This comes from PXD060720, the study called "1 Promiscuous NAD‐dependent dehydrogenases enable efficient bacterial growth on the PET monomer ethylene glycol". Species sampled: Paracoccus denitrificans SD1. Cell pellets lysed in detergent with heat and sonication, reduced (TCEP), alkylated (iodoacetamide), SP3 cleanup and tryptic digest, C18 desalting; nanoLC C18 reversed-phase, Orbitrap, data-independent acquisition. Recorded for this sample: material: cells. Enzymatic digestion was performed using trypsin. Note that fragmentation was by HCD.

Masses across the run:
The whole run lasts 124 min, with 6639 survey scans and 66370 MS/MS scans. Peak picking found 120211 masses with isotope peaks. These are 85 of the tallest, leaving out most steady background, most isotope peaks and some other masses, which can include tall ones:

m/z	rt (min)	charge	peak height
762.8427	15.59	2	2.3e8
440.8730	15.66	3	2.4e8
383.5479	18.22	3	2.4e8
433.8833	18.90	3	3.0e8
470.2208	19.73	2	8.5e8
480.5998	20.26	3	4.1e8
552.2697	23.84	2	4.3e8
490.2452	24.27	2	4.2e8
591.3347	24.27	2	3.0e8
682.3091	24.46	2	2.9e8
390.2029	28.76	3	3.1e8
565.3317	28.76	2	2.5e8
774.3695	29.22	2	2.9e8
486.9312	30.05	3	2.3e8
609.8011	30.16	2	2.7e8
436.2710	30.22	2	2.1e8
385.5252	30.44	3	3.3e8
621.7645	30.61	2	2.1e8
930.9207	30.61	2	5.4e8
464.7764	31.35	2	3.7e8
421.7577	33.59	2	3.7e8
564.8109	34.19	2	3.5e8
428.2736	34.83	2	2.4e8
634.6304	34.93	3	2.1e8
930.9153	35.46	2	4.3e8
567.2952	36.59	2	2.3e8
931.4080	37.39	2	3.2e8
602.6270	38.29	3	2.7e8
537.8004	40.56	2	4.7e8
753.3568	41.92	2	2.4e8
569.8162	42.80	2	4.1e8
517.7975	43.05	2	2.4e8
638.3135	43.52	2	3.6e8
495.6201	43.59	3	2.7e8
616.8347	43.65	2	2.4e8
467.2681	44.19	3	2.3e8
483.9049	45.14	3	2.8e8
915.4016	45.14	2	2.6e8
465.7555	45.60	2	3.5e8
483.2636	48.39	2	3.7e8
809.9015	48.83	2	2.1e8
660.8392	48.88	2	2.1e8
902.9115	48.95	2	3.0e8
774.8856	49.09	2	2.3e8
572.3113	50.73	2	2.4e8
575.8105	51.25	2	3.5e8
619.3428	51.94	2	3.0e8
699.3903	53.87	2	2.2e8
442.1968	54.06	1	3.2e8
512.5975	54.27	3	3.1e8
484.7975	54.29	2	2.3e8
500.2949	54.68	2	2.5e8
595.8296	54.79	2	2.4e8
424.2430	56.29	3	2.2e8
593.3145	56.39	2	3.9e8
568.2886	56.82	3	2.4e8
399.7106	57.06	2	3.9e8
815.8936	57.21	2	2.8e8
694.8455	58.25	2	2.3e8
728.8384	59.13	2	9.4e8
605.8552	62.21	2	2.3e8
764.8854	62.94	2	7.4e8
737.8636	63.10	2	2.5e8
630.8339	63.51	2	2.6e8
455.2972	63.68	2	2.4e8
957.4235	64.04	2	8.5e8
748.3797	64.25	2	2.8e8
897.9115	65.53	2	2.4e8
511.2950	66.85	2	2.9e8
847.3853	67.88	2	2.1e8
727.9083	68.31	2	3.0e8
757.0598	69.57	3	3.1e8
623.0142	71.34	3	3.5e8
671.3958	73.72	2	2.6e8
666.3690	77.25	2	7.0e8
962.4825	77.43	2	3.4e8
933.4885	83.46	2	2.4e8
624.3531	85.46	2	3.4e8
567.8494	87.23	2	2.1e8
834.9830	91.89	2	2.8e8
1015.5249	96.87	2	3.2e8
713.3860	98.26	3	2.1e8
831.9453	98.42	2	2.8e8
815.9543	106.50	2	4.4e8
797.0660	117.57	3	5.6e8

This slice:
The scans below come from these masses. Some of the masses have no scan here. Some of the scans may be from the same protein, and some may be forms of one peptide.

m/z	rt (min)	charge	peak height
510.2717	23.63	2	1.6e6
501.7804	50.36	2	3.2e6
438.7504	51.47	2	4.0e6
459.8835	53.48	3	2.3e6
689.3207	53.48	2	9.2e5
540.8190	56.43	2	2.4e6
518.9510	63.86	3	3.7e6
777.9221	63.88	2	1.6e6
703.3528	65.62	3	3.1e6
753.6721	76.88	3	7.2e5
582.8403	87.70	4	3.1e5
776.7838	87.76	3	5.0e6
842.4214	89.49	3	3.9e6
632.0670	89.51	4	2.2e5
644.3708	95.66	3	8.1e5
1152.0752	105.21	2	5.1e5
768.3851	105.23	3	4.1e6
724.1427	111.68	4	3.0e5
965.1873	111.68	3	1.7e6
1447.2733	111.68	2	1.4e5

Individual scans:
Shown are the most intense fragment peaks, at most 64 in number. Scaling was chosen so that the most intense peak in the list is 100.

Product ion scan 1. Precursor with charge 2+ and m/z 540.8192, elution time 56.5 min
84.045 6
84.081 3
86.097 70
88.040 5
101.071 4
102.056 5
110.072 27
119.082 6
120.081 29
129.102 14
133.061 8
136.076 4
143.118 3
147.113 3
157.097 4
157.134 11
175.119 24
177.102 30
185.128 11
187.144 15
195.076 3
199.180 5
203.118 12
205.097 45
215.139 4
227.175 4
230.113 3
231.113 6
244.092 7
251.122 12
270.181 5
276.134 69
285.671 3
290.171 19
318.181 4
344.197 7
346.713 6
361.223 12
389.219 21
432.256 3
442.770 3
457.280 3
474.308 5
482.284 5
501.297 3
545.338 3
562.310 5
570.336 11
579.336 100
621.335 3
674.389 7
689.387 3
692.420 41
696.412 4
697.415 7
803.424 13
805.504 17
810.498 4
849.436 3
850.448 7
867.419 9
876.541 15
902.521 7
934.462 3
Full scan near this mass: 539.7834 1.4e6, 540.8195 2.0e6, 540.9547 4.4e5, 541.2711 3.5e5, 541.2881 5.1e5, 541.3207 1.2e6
Peptide candidates: {"GFAILPGHLR": "99%"}
From: Glycosyl transferase, WecB/TagA/CpsF family (Pden_0834, A1B0A2)
Peak assignments:
mz,ion
86.097,imm L/I
110.072,imm H
120.081,imm F
157.134,AI-CO internal
175.119,y1
177.102,a2
185.128,AI internal
199.180,IL-CO internal
205.097,b2
227.175,IL internal
276.134,b3
290.171,y5^2
346.713,y6^2
361.223,a4
389.219,b4
482.284,y4
562.310,y5-NH3
579.336,y5
692.420,y6
805.504,y7
876.541,y8
Apparently also in the isolation window: FMEEILSGR/2 at m/z 541.27, with y4 432.256, y5 545.338, y7 803.424, y8 934.462

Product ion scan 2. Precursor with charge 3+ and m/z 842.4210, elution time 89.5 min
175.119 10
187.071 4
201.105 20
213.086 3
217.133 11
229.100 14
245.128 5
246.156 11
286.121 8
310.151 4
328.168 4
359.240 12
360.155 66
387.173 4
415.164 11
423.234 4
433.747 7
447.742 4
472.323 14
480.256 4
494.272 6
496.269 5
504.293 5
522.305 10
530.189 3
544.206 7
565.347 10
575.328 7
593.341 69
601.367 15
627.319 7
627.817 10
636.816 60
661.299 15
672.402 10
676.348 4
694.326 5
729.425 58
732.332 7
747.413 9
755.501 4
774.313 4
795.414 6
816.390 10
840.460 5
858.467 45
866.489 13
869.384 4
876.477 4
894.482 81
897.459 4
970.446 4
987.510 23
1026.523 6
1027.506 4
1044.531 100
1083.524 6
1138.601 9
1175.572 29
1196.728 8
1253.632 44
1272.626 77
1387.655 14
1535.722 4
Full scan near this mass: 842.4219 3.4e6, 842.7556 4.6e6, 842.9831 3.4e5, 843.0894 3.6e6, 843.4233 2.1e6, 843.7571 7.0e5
Peptide candidates: {"VALTHAPGFPFDPMGEEGAEIIAR": "99%"}
From: Glycosyl transferase, WecB/TagA/CpsF family (Pden_0834, A1B0A2)
Peak assignments:
mz,ion
175.119,y1
187.071,GE internal
201.105,PM-CO internal
213.086,DP internal
217.133,FP-CO internal
229.100,PM internal
245.128,FP internal
246.156,y2
286.121,PMG internal
310.151,THA internal
359.240,y3
360.155,PFD internal
415.164,PMGE internal
423.234,ALTH internal
447.742,b9^2
472.323,y4
496.269,b10^2
504.293,b5-H2O
522.305,b5
544.206,PMGEE internal
565.347,a6
575.328,b6-H2O
593.341,b6
601.367,y5
627.319,b12^2
627.817,y12-H2O^2
636.816,y12^2
661.299,PGFPFD internal
672.402,y6
694.326,y13^2
729.425,y7
747.413,b8
816.390,y15^2
840.460,y8-H2O
858.467,y8
866.489,a9
876.477,b9-H2O
894.482,b9
987.510,y9
1026.523,y10-H2O
1027.506,y10-NH3
1044.531,y10
1138.601,b11
1175.572,y11
1253.632,b12
1272.626,y12
1387.655,y13

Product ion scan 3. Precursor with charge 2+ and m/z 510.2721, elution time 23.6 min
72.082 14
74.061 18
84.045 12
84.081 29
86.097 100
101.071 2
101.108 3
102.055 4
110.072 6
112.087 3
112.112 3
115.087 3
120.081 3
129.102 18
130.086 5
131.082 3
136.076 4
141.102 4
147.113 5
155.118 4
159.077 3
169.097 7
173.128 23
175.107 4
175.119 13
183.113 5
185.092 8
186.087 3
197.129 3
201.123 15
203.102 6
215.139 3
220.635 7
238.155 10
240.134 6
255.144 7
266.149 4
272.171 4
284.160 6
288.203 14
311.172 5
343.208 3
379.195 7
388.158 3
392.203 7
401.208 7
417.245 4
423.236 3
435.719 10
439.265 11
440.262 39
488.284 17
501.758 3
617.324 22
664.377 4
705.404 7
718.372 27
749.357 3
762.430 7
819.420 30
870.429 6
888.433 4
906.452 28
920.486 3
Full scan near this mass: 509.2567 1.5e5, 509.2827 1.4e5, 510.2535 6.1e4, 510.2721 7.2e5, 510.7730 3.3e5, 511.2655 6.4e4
Peptide candidates: {"LSTTEAELR": "99%"}
From: Uncharacterized protein (Pden_0627, A1AZP5)
Peak assignments:
mz,ion
74.061,imm T
84.045,imm E-H2O
86.097,imm L/I
102.055,imm E
112.087,imm R-NH3
173.128,a2
175.107,TT-CO internal
175.119,y1
183.113,b2-H2O
185.092,TT-H2O internal
201.123,b2
203.102,TT internal
284.160,b3-H2O
288.203,y2
401.208,y7-H2O^2
417.245,y3
488.284,y4
501.758,p-NH3^2
617.324,y5
718.372,y6
819.420,y7
906.452,y8

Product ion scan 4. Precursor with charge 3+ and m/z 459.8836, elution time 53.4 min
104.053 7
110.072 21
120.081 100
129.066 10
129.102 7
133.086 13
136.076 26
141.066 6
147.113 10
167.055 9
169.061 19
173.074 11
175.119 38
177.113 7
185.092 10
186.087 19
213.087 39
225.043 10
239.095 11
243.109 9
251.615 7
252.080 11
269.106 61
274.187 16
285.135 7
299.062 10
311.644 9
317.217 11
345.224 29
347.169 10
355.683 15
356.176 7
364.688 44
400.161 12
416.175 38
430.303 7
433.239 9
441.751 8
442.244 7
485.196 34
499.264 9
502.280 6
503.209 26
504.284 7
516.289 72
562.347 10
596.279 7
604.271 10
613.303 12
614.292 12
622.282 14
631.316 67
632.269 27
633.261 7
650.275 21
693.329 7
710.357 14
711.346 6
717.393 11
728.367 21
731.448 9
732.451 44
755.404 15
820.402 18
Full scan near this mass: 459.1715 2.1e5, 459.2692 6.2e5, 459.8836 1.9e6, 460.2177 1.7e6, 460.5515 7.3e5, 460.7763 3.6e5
Peptide candidates: {"MHFSFPDGNAVR": "99%"}
From: Glycosyl transferase, WecB/TagA/CpsF family (Pden_0834, A1B0A2)
Peak assignments:
mz,ion
104.053,imm M
110.072,imm H
120.081,imm F
175.119,y1
185.092,PD-CO internal
213.087,PD internal
269.106,b2
274.187,y2
285.135,HF internal
345.224,y3
355.683,y7-H2O^2
356.176,y7-NH3^2
364.688,y7^2
416.175,b3
442.244,y4-NH3
485.196,b4-H2O
499.264,y5-NH3
503.209,b4
516.289,y5
613.303,y6-H2O
614.292,y6-NH3
622.282,a5
631.316,y6
632.269,b5-H2O
650.275,b5
710.357,y7-H2O
711.346,y7-NH3
728.367,y7
Apparently also in the isolation window: GQGLMLGLK/2 at m/z 458.77, with y1 147.113, b2 186.087, b3 243.109, y3 317.217, y4 430.303, y7 731.448

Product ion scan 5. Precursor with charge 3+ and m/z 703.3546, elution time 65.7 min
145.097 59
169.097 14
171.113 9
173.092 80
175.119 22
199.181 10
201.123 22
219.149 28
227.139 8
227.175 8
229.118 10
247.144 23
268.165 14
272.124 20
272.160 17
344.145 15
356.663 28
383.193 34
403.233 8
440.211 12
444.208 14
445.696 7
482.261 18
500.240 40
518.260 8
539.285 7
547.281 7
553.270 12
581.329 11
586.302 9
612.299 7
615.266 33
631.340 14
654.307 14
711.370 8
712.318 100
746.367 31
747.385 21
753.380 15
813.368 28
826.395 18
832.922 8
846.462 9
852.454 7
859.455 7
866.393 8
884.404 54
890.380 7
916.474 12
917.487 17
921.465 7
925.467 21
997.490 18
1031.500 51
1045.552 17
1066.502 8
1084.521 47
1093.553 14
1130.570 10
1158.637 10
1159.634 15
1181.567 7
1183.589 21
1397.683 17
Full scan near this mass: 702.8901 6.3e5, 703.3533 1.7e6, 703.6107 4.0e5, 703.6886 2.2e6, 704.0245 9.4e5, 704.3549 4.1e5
Peptide candidates: unassigned
Several fragments fit a peptide of similar m/z: FVLGAAVSGVEVEK/2 at m/z 702.89, with b2 247.144, y7 747.385, y8 846.462, y9 917.487, y11 1045.552, y12 1158.637

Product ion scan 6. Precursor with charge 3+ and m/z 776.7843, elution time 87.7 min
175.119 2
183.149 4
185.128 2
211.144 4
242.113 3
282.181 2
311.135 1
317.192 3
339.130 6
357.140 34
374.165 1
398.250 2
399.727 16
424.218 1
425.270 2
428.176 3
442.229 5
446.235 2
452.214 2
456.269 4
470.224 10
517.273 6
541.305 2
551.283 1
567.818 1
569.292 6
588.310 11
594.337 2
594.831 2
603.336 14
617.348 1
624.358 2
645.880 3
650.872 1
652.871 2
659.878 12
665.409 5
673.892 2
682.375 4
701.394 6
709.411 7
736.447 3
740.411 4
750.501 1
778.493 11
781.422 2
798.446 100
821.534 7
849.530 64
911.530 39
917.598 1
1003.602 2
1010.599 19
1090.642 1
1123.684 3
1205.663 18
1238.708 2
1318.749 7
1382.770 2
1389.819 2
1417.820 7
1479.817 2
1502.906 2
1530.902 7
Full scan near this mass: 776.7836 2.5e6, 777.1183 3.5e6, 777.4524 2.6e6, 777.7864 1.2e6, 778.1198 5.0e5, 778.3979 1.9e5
Peptide candidates: {"IAGRPVALAPGSDLVLPLAAEAAR": "99%"}
From: Glycosyl transferase, WecB/TagA/CpsF family (Pden_0834, A1B0A2)
Peak assignments:
mz,ion
175.119,y1
183.149,LP-CO internal
185.128,b2
211.144,LP internal
242.113,PGS internal
282.181,LAP internal
317.192,y3
357.140,PGSD internal
398.250,b4
399.727,y8^2
425.270,b9^2
446.235,y4
456.269,y9^2
470.224,PGSDL internal
517.273,y5
569.292,PGSDLV internal
588.310,y6
603.336,b13^2
650.872,b14-H2O^2
659.878,b14^2
665.409,b7
701.394,y7
709.411,b15^2
740.411,y15^2
750.501,a8
778.493,b8
781.422,y8-NH3
798.446,y8
821.534,a9
849.530,b9
911.530,y9
1003.602,b11
1010.599,y10
1090.642,b12
1123.684,y11
1205.663,b13
1238.708,y12
1318.749,b14
1382.770,y14
1389.819,a15
1417.820,b15
1479.817,y15
1502.906,a16
1530.902,b16

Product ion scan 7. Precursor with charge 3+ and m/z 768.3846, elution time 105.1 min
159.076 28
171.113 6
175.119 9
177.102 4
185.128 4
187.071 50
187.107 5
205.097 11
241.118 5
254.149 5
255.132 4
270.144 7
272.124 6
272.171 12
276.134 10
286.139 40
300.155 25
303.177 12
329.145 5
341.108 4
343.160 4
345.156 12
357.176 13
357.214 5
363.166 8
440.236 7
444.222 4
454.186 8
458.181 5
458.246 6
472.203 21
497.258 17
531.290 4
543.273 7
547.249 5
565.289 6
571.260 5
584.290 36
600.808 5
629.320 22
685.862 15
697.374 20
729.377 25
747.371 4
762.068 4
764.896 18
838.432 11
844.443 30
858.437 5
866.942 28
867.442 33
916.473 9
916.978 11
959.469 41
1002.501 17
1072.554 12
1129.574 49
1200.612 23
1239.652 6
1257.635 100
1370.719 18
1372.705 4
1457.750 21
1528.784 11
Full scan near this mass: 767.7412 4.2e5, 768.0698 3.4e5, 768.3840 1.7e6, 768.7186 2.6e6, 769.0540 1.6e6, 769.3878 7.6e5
Peptide candidates: {"DALGDVGFASIGAGLDFLSGHQR": "99%"}
From: Glycosyl transferase, WecB/TagA/CpsF family (Pden_0834, A1B0A2)
Peak assignments:
mz,ion
159.076,a2
171.113,LG internal
175.119,y1
177.102,GF-CO internal
185.128,AL internal
187.071,b2
205.097,GF internal
272.124,GDV internal
276.134,GFA internal
286.139,LGD internal
300.155,b3
303.177,y2
329.145,GDVG internal
357.176,b4
363.166,GFAS internal
440.236,y3
472.203,b5
497.258,y4
565.289,y10^2
584.290,y5
600.808,y11^2
629.320,y12^2
685.862,y13^2
697.374,y6
729.377,y14^2
764.896,y15^2
838.432,y16^2
844.443,y7
866.942,y17^2
867.442,y17^2 M+1
916.473,y18^2
916.978,y18^2 M+1
959.469,y8
1002.501,y20^2
1072.554,y9
1129.574,y10
1200.612,y11
1257.635,y12
1370.719,y13
1457.750,y14
1528.784,y15

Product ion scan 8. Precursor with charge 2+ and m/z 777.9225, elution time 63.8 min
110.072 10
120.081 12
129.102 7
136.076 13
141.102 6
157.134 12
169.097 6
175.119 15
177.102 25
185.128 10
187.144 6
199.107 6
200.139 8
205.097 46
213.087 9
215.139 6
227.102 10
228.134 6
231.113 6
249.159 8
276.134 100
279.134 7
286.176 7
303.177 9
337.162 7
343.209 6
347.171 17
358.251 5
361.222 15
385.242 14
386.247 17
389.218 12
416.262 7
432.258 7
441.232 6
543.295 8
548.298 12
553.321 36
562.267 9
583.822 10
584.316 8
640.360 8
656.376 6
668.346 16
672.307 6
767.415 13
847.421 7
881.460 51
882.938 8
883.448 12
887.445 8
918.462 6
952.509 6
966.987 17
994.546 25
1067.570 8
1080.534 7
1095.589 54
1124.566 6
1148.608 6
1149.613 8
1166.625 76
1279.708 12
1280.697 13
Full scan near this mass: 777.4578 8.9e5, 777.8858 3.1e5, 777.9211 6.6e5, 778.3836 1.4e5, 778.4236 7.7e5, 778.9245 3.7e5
Peptide candidates: {"GFAIATINVDHLQR": "99%"}
From: Glycosyl transferase, WecB/TagA/CpsF family (Pden_0834, A1B0A2)
Peak assignments:
mz,ion
110.072,imm H
120.081,imm F
157.134,AI-CO internal
175.119,y1
177.102,a2
185.128,AI internal
187.144,TI-CO internal
200.139,IN-CO internal
205.097,b2
215.139,TI internal
228.134,IN internal
276.134,b3
286.176,IAT internal
303.177,y2
361.222,a4
389.218,b4
416.262,y3
441.232,y7^2
543.295,b6-H2O
548.298,y9^2
553.321,y4
583.822,y10^2
640.360,y11^2
656.376,b7-H2O
668.346,y5
767.415,y6
881.460,y7
994.546,y8
1095.589,y9
1148.608,y10-H2O
1149.613,y10-NH3
1166.625,y10
1279.708,y11

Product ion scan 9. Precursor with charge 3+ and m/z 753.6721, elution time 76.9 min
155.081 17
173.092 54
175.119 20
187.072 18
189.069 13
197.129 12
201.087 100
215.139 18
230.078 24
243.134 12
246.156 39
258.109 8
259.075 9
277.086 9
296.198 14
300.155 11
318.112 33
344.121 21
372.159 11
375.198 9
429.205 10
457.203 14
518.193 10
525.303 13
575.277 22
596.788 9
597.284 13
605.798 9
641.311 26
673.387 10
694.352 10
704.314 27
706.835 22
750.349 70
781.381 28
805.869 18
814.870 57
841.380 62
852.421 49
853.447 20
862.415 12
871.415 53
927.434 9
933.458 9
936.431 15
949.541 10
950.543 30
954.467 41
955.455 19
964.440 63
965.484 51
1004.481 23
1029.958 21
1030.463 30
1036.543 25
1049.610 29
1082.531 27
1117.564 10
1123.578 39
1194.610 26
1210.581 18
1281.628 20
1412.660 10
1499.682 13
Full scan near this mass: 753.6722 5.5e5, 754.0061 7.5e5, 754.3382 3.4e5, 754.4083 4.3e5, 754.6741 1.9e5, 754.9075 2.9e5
Peptide candidates: {"AEMGELESMAQQLHEAEEAR": "99%"}
From: Uncharacterized protein (Pden_0627, A1AZP5)
Peak assignments:
mz,ion
173.092,a2
175.119,y1
187.072,GE internal
189.069,MG internal
201.087,b2
215.139,EL-CO internal
243.134,EL internal
246.156,y2
300.155,GEL internal
318.112,EMG internal
375.198,y3
518.193,b5
575.277,y5
596.788,y10-H2O^2
597.284,y10-NH3^2
605.798,y10^2
641.311,y11^2
704.314,y6
706.835,y12^2
750.349,y13^2
805.869,y14-H2O^2
814.870,y14^2
841.380,y7
862.415,y15-H2O^2
871.415,y15^2
927.434,y16-NH3^2
954.467,y8
964.440,y17^2
1029.958,y18^2
1030.463,y18^2 M+1
1082.531,y9
1210.581,y10
1281.628,y11
1412.660,y12
1499.682,y13
Apparently also in the isolation window: NDNIVYIGDLIQK/2 at m/z 752.90, with b2 230.078, b3 344.121, b4 457.203, y6 673.387, y8 949.541

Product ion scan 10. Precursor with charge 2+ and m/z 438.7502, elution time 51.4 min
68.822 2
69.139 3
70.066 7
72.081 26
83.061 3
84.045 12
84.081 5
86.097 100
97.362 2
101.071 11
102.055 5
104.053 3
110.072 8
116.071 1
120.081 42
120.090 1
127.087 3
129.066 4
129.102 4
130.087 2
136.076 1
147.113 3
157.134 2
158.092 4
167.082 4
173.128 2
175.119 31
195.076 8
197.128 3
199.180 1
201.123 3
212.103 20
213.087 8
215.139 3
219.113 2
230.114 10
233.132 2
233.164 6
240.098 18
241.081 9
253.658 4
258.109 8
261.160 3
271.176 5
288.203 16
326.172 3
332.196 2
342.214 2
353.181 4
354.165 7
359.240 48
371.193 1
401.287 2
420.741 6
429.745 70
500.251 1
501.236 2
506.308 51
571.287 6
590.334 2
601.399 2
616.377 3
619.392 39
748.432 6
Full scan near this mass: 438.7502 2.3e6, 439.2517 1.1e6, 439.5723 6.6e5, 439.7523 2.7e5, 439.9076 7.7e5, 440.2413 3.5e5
Peptide candidates: {"QELFAIR": "99%"}
From: Glycosyl transferase, WecB/TagA/CpsF family (Pden_0834, A1B0A2)
Peak assignments:
mz,ion
84.045,imm E-H2O
86.097,imm L/I
101.071,a1
102.055,imm E
120.081,imm F
158.092,y1-NH3
175.119,y1
219.113,FA internal
230.114,a2
233.164,LF-CO internal
240.098,b2-H2O
241.081,b2-NH3
253.658,y4^2
258.109,b2
261.160,LF internal
271.176,y2-NH3
288.203,y2
332.196,LFA internal
342.214,y3-NH3
353.181,b3-H2O
354.165,b3-NH3
359.240,y3
371.193,b3
429.745,p-H2O^2
500.251,b4-H2O
501.236,b4-NH3
506.308,y4
571.287,b5-H2O
619.392,y5
748.432,y6

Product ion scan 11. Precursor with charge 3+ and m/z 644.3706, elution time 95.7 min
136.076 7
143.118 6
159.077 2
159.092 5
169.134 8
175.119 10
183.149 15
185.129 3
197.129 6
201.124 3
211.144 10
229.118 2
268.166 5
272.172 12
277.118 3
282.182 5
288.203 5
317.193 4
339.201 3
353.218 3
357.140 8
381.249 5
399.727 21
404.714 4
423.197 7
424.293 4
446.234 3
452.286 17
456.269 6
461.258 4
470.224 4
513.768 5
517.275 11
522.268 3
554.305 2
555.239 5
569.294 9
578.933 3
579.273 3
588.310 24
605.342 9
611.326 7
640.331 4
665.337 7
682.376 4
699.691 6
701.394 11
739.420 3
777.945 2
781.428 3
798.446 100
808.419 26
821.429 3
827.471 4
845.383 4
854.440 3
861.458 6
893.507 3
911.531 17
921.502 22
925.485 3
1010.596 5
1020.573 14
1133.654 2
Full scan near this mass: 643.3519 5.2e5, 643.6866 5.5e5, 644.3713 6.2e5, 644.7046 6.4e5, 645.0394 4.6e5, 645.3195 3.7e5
Compared with scan 6, the neutral mass is about 397.24 Da lighter. The peaks in common include scan 6's y5, y6, y7, y8, y8^2, y9, y9^2 and y10. Moved by the same mass: that scan's b7 to 268.166 (b3 here), b8 to 381.249 (b4 here), b9 to 452.286 (b5 here), b13 to 808.419 (b9 here), b14 to 921.502 (b10 here).
Peptide candidates: {"PVALAPGSDLVLPLAAEAAR": "99%"}
From: Glycosyl transferase, WecB/TagA/CpsF family (Pden_0834, A1B0A2)
Peak assignments:
mz,ion
169.134,a2
175.119,y1
183.149,LP-CO internal
185.129,AL internal
197.129,b2
201.124,DL-CO internal
211.144,LP internal
229.118,DL internal
268.166,b3
282.182,LAP internal
317.193,y3
339.201,LAPG internal
353.218,ALAP internal
357.140,PGSD internal
381.249,b4
399.727,y8^2
424.293,a5
446.234,y4
452.286,b5
456.269,y9^2
470.224,PGSDL internal
517.275,y5
569.294,PGSDLV internal
588.310,y6
701.394,y7
798.446,y8
808.419,b9
893.507,a10
911.531,y9
921.502,b10
1010.596,y10
1020.573,b11
1133.654,b12

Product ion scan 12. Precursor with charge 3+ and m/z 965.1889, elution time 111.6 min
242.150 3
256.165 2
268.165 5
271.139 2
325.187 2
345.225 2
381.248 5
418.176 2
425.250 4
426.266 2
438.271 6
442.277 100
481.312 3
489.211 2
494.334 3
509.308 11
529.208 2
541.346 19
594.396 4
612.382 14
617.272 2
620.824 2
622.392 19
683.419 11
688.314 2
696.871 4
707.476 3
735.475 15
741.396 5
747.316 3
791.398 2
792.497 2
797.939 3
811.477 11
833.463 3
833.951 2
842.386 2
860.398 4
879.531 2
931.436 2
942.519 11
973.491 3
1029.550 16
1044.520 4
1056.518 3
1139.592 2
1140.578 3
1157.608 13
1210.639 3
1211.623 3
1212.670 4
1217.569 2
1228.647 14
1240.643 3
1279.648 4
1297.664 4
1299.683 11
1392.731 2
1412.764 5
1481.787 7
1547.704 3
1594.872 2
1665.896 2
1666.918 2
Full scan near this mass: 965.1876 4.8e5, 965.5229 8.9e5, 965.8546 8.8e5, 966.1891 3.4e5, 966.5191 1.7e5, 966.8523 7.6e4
Peptide candidates: {"AGLPVALIGSSDESLALAAQSMQAAVPGLR": "99%"}
From: Glycosyl transferase, WecB/TagA/CpsF family (Pden_0834, A1B0A2)
Peak assignments:
mz,ion
242.150,b3
256.165,ALA internal
268.165,GLP internal
271.139,AAQ internal
325.187,AVPG internal
345.225,y3
381.248,LPVA internal
418.176,AQSM internal
425.250,y4-NH3
438.271,b5
442.277,y4
481.312,a6
494.334,PVALI internal
509.308,b6
541.346,y5
594.396,a7
612.382,y6
622.392,b7
683.419,y7
707.476,a8
735.475,b8
792.497,b9
811.477,y8
833.463,y17-H2O^2
833.951,y17-NH3^2
879.531,b10
942.519,y9
1029.550,y10
1139.592,y11-H2O
1140.578,y11-NH3
1157.608,y11
1210.639,b13
1211.623,y12-NH3
1228.647,y12
1279.648,b14-H2O
1297.664,b14
1299.683,y13
1392.731,b15-H2O
1412.764,y14
1481.787,b16
1594.872,b17
1665.896,b18

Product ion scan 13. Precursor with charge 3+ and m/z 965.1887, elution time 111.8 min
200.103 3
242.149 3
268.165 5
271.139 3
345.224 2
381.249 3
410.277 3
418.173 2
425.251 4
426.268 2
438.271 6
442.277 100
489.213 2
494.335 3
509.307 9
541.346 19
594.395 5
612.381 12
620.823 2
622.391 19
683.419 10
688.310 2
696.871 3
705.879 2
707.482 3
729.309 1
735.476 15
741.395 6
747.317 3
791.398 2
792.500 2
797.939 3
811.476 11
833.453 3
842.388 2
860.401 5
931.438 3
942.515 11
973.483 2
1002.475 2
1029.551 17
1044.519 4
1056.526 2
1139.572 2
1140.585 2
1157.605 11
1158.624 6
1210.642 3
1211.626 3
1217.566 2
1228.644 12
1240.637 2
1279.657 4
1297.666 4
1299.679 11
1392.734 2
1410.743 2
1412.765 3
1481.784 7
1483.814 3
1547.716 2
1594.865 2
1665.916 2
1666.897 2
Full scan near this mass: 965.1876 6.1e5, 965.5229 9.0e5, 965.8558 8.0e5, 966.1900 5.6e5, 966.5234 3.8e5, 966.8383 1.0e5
The same precursor as scan 12 and at about the same time. Shared peaks include scan 12's y7, y8, y9, y10, y11, y12, y13 and y14.
Peptide candidates: {"AGLPVALIGSSDESLALAAQSMQAAVPGLR": "99%"}
From: Glycosyl transferase, WecB/TagA/CpsF family (Pden_0834, A1B0A2)
Peak assignments:
mz,ion
200.103,AQ internal
242.149,b3
268.165,GLP internal
271.139,AAQ internal
345.224,y3
381.249,LPVA internal
410.277,a5
418.173,AQSM internal
425.251,y4-NH3
438.271,b5
442.277,y4
494.335,PVALI internal
509.307,b6
541.346,y5
594.395,a7
612.381,y6
622.391,b7
683.419,y7
707.482,a8
735.476,b8
792.500,b9
811.476,y8
833.453,y17-H2O^2
942.515,y9
1029.551,y10
1140.585,y11-NH3
1157.605,y11
1211.626,y12-NH3
1228.644,y12
1279.657,b14-H2O
1297.666,b14
1299.679,y13
1392.734,b15-H2O
1410.743,b15
1412.765,y14
1481.784,b16
1483.814,y15
1594.865,b17
1665.916,b18
1666.897,y17-NH3

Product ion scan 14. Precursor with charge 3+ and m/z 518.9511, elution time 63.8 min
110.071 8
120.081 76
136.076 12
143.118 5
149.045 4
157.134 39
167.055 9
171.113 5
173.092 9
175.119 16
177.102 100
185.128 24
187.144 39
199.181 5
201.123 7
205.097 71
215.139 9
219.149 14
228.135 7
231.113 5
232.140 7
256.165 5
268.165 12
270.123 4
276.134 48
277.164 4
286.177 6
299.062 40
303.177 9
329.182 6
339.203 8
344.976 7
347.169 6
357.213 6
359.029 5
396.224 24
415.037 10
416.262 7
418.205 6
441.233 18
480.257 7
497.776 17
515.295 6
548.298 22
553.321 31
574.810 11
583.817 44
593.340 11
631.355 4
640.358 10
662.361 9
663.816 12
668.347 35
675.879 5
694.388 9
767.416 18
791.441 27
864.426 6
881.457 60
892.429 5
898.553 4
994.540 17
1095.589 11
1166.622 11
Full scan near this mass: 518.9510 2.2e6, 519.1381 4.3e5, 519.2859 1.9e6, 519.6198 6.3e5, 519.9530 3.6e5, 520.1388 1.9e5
The same neutral mass as scan 8, in a different charge state and at about the same time. The peaks in common include that scan's y7, y7^2, y8, y9, y9^2, y10, y10^2 and y11^2.
Peptide candidates: {"GFAIATINVDHLQR": "99%"}
From: Glycosyl transferase, WecB/TagA/CpsF family (Pden_0834, A1B0A2)
Peak assignments:
mz,ion
110.071,imm H
120.081,imm F
157.134,AI-CO internal
173.092,AT internal
175.119,y1
177.102,a2
185.128,AI internal
187.144,TI-CO internal
205.097,b2
215.139,TI internal
228.135,IN internal
256.165,AIA internal
268.165,IAT-H2O internal
276.134,b3
277.164,y4^2
286.177,IAT internal
303.177,y2
329.182,TIN internal
357.213,AIAT internal
416.262,y3
441.233,y7^2
497.776,y8^2
548.298,y9^2
553.321,y4
574.810,y10-H2O^2
583.817,y10^2
631.355,y11-H2O^2
640.358,y11^2
668.347,y5
675.879,y12^2
767.416,y6
864.426,y7-NH3
881.457,y7
994.540,y8
1095.589,y9
1166.622,y10

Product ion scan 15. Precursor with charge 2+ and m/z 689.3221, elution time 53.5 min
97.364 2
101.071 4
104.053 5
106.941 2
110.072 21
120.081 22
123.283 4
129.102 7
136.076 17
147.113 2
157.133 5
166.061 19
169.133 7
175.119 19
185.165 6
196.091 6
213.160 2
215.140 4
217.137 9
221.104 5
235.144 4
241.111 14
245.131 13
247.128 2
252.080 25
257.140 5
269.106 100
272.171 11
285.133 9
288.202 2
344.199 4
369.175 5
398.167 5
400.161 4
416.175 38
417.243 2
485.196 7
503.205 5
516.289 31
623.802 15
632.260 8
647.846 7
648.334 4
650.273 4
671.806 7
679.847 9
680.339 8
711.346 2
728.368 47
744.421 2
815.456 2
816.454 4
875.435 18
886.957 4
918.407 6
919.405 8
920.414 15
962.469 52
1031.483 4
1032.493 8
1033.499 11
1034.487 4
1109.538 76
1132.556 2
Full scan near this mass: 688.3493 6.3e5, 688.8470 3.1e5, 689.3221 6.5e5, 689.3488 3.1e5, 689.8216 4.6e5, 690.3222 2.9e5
Same neutral mass as scan 4, at another charge and at about the same time. Shared peaks include that scan's b2, b3, b4, b5, y1, y5 and y7.
Peptide candidates: {"MHFSFPDGNAVR": "99%"}
From: Glycosyl transferase, WecB/TagA/CpsF family (Pden_0834, A1B0A2)
Peak assignments:
mz,ion
104.053,imm M
110.072,imm H
120.081,imm F
175.119,y1
241.111,a2
257.140,HF-CO internal
269.106,b2
285.133,HF internal
398.167,b3-H2O
416.175,b3
485.196,b4-H2O
503.205,b4
516.289,y5
623.802,y11^2
632.260,b5-H2O
650.273,b5
711.346,y7-NH3
728.368,y7
875.435,y8
962.469,y9
1109.538,y10

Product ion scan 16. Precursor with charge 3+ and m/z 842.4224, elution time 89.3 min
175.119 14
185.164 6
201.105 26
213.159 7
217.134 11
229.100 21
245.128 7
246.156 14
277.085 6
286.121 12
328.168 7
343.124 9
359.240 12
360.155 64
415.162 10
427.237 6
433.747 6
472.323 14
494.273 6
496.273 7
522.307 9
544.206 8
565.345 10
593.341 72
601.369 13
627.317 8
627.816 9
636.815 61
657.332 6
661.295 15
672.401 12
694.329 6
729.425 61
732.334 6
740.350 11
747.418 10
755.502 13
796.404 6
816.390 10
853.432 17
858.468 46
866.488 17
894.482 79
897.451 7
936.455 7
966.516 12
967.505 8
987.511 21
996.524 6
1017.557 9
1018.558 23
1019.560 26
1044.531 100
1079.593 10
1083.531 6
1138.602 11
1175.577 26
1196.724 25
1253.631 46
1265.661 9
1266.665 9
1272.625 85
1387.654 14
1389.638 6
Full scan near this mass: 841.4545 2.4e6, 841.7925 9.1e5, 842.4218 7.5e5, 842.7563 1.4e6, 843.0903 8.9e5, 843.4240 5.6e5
The same precursor as scan 2 and at about the same time. The peaks in common include scan 2's y9, y10, y11, y12, y12^2, y13, y13^2 and y15^2.
Peptide candidates: {"VALTHAPGFPFDPMGEEGAEIIAR": "99%"}
From: Glycosyl transferase, WecB/TagA/CpsF family (Pden_0834, A1B0A2)
Peak assignments:
mz,ion
175.119,y1
201.105,PM-CO internal
217.134,FP-CO internal
229.100,PM internal
245.128,FP internal
246.156,y2
286.121,PMG internal
359.240,y3
360.155,PFD internal
415.162,PMGE internal
472.323,y4
496.273,b10^2
522.307,b5
544.206,PMGEE internal
565.345,a6
593.341,b6
601.369,y5
627.317,b12^2
627.816,y12-H2O^2
636.815,y12^2
661.295,PGFPFD internal
672.401,y6
694.329,y13^2
729.425,y7
747.418,b8
816.390,y15^2
858.468,y8
866.488,a9
894.482,b9
987.511,y9
1044.531,y10
1138.602,b11
1175.577,y11
1253.631,b12
1272.625,y12
1387.654,y13

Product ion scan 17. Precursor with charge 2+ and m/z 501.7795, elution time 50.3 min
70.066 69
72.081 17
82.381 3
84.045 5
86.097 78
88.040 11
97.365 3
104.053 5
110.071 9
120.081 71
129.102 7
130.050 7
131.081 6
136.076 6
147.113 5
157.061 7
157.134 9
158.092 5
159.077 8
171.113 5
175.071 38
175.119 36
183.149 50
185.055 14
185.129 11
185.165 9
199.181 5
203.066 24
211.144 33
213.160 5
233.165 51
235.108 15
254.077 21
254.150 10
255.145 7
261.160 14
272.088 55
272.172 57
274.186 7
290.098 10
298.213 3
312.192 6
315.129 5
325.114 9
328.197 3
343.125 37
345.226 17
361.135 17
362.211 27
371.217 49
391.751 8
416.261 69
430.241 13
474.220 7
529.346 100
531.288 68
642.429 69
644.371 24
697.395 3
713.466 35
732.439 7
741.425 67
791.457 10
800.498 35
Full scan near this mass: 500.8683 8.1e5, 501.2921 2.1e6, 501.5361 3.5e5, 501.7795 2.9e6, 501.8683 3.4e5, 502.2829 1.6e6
Peptide candidates: {"DSSALLAAVR": "90%"}
From: Glycosyl transferase, WecB/TagA/CpsF family (Pden_0834, A1B0A2)
Peak assignments:
mz,ion
72.081,imm V
86.097,imm L/I
88.040,a1
131.081,SA-CO internal
157.134,AL-CO internal
158.092,y1-NH3
159.077,SA internal
171.113,AV internal
175.071,a2
175.119,y1
185.055,b2-H2O
185.129,AL internal
203.066,b2
272.088,b3-H2O
274.186,y2
290.098,b3
298.213,ALL internal
328.197,y3-NH3
343.125,b4-H2O
345.226,y3
361.135,b4
391.751,y8-H2O^2
416.261,y4
474.220,b5
529.346,y5
642.429,y6
713.466,y7
800.498,y8

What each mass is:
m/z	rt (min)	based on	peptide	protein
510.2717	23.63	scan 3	LSTTEAELR	Uncharacterized protein (A1AZP5)
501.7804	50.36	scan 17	DSSALLAAVR	Glycosyl transferase, WecB/TagA/CpsF family (A1B0A2)
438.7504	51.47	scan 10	QELFAIR	Glycosyl transferase, WecB/TagA/CpsF family (A1B0A2)
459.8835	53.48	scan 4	MHFSFPDGNAVR	Glycosyl transferase, WecB/TagA/CpsF family (A1B0A2)
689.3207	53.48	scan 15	MHFSFPDGNAVR	Glycosyl transferase, WecB/TagA/CpsF family (A1B0A2)
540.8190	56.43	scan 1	GFAILPGHLR	Glycosyl transferase, WecB/TagA/CpsF family (A1B0A2)
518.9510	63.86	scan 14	GFAIATINVDHLQR	Glycosyl transferase, WecB/TagA/CpsF family (A1B0A2)
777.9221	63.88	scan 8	GFAIATINVDHLQR	Glycosyl transferase, WecB/TagA/CpsF family (A1B0A2)
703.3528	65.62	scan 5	unknown	-
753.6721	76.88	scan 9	AEMGELESMAQQLHEAEEAR	Uncharacterized protein (A1AZP5)
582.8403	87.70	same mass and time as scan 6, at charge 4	IAGRPVALAPGSDLVLPLAAEAAR	Glycosyl transferase, WecB/TagA/CpsF family (A1B0A2)
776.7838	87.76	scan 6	IAGRPVALAPGSDLVLPLAAEAAR	Glycosyl transferase, WecB/TagA/CpsF family (A1B0A2)
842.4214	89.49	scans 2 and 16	VALTHAPGFPFDPMGEEGAEIIAR	Glycosyl transferase, WecB/TagA/CpsF family (A1B0A2)
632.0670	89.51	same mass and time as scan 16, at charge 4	VALTHAPGFPFDPMGEEGAEIIAR	Glycosyl transferase, WecB/TagA/CpsF family (A1B0A2)
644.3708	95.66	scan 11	PVALAPGSDLVLPLAAEAAR	Glycosyl transferase, WecB/TagA/CpsF family (A1B0A2)
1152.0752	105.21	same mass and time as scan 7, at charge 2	DALGDVGFASIGAGLDFLSGHQR	Glycosyl transferase, WecB/TagA/CpsF family (A1B0A2)
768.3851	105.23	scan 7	DALGDVGFASIGAGLDFLSGHQR	Glycosyl transferase, WecB/TagA/CpsF family (A1B0A2)
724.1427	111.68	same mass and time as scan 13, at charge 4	AGLPVALIGSSDESLALAAQSMQAAVPGLR	Glycosyl transferase, WecB/TagA/CpsF family (A1B0A2)
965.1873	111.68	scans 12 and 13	AGLPVALIGSSDESLALAAQSMQAAVPGLR	Glycosyl transferase, WecB/TagA/CpsF family (A1B0A2)
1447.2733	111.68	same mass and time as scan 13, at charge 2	AGLPVALIGSSDESLALAAQSMQAAVPGLR	Glycosyl transferase, WecB/TagA/CpsF family (A1B0A2)

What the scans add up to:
- Scans 1, 2, 4, 6, 7, 8, 10, 11, 12, 13, 14, 15, 16 and 17: 10 peptides of Glycosyl transferase, WecB/TagA/CpsF family (Pden_0834, A1B0A2). These scans cover residues 1-12, 17-26, 34-47, 77-154, 172-178, 181-203 and 234-243 of its 257 residues.
- Scans 3 and 9: 2 peptides of Uncharacterized protein (Pden_0627, A1AZP5). These scans cover residues 37-56 and 74-82 of its 108 residues.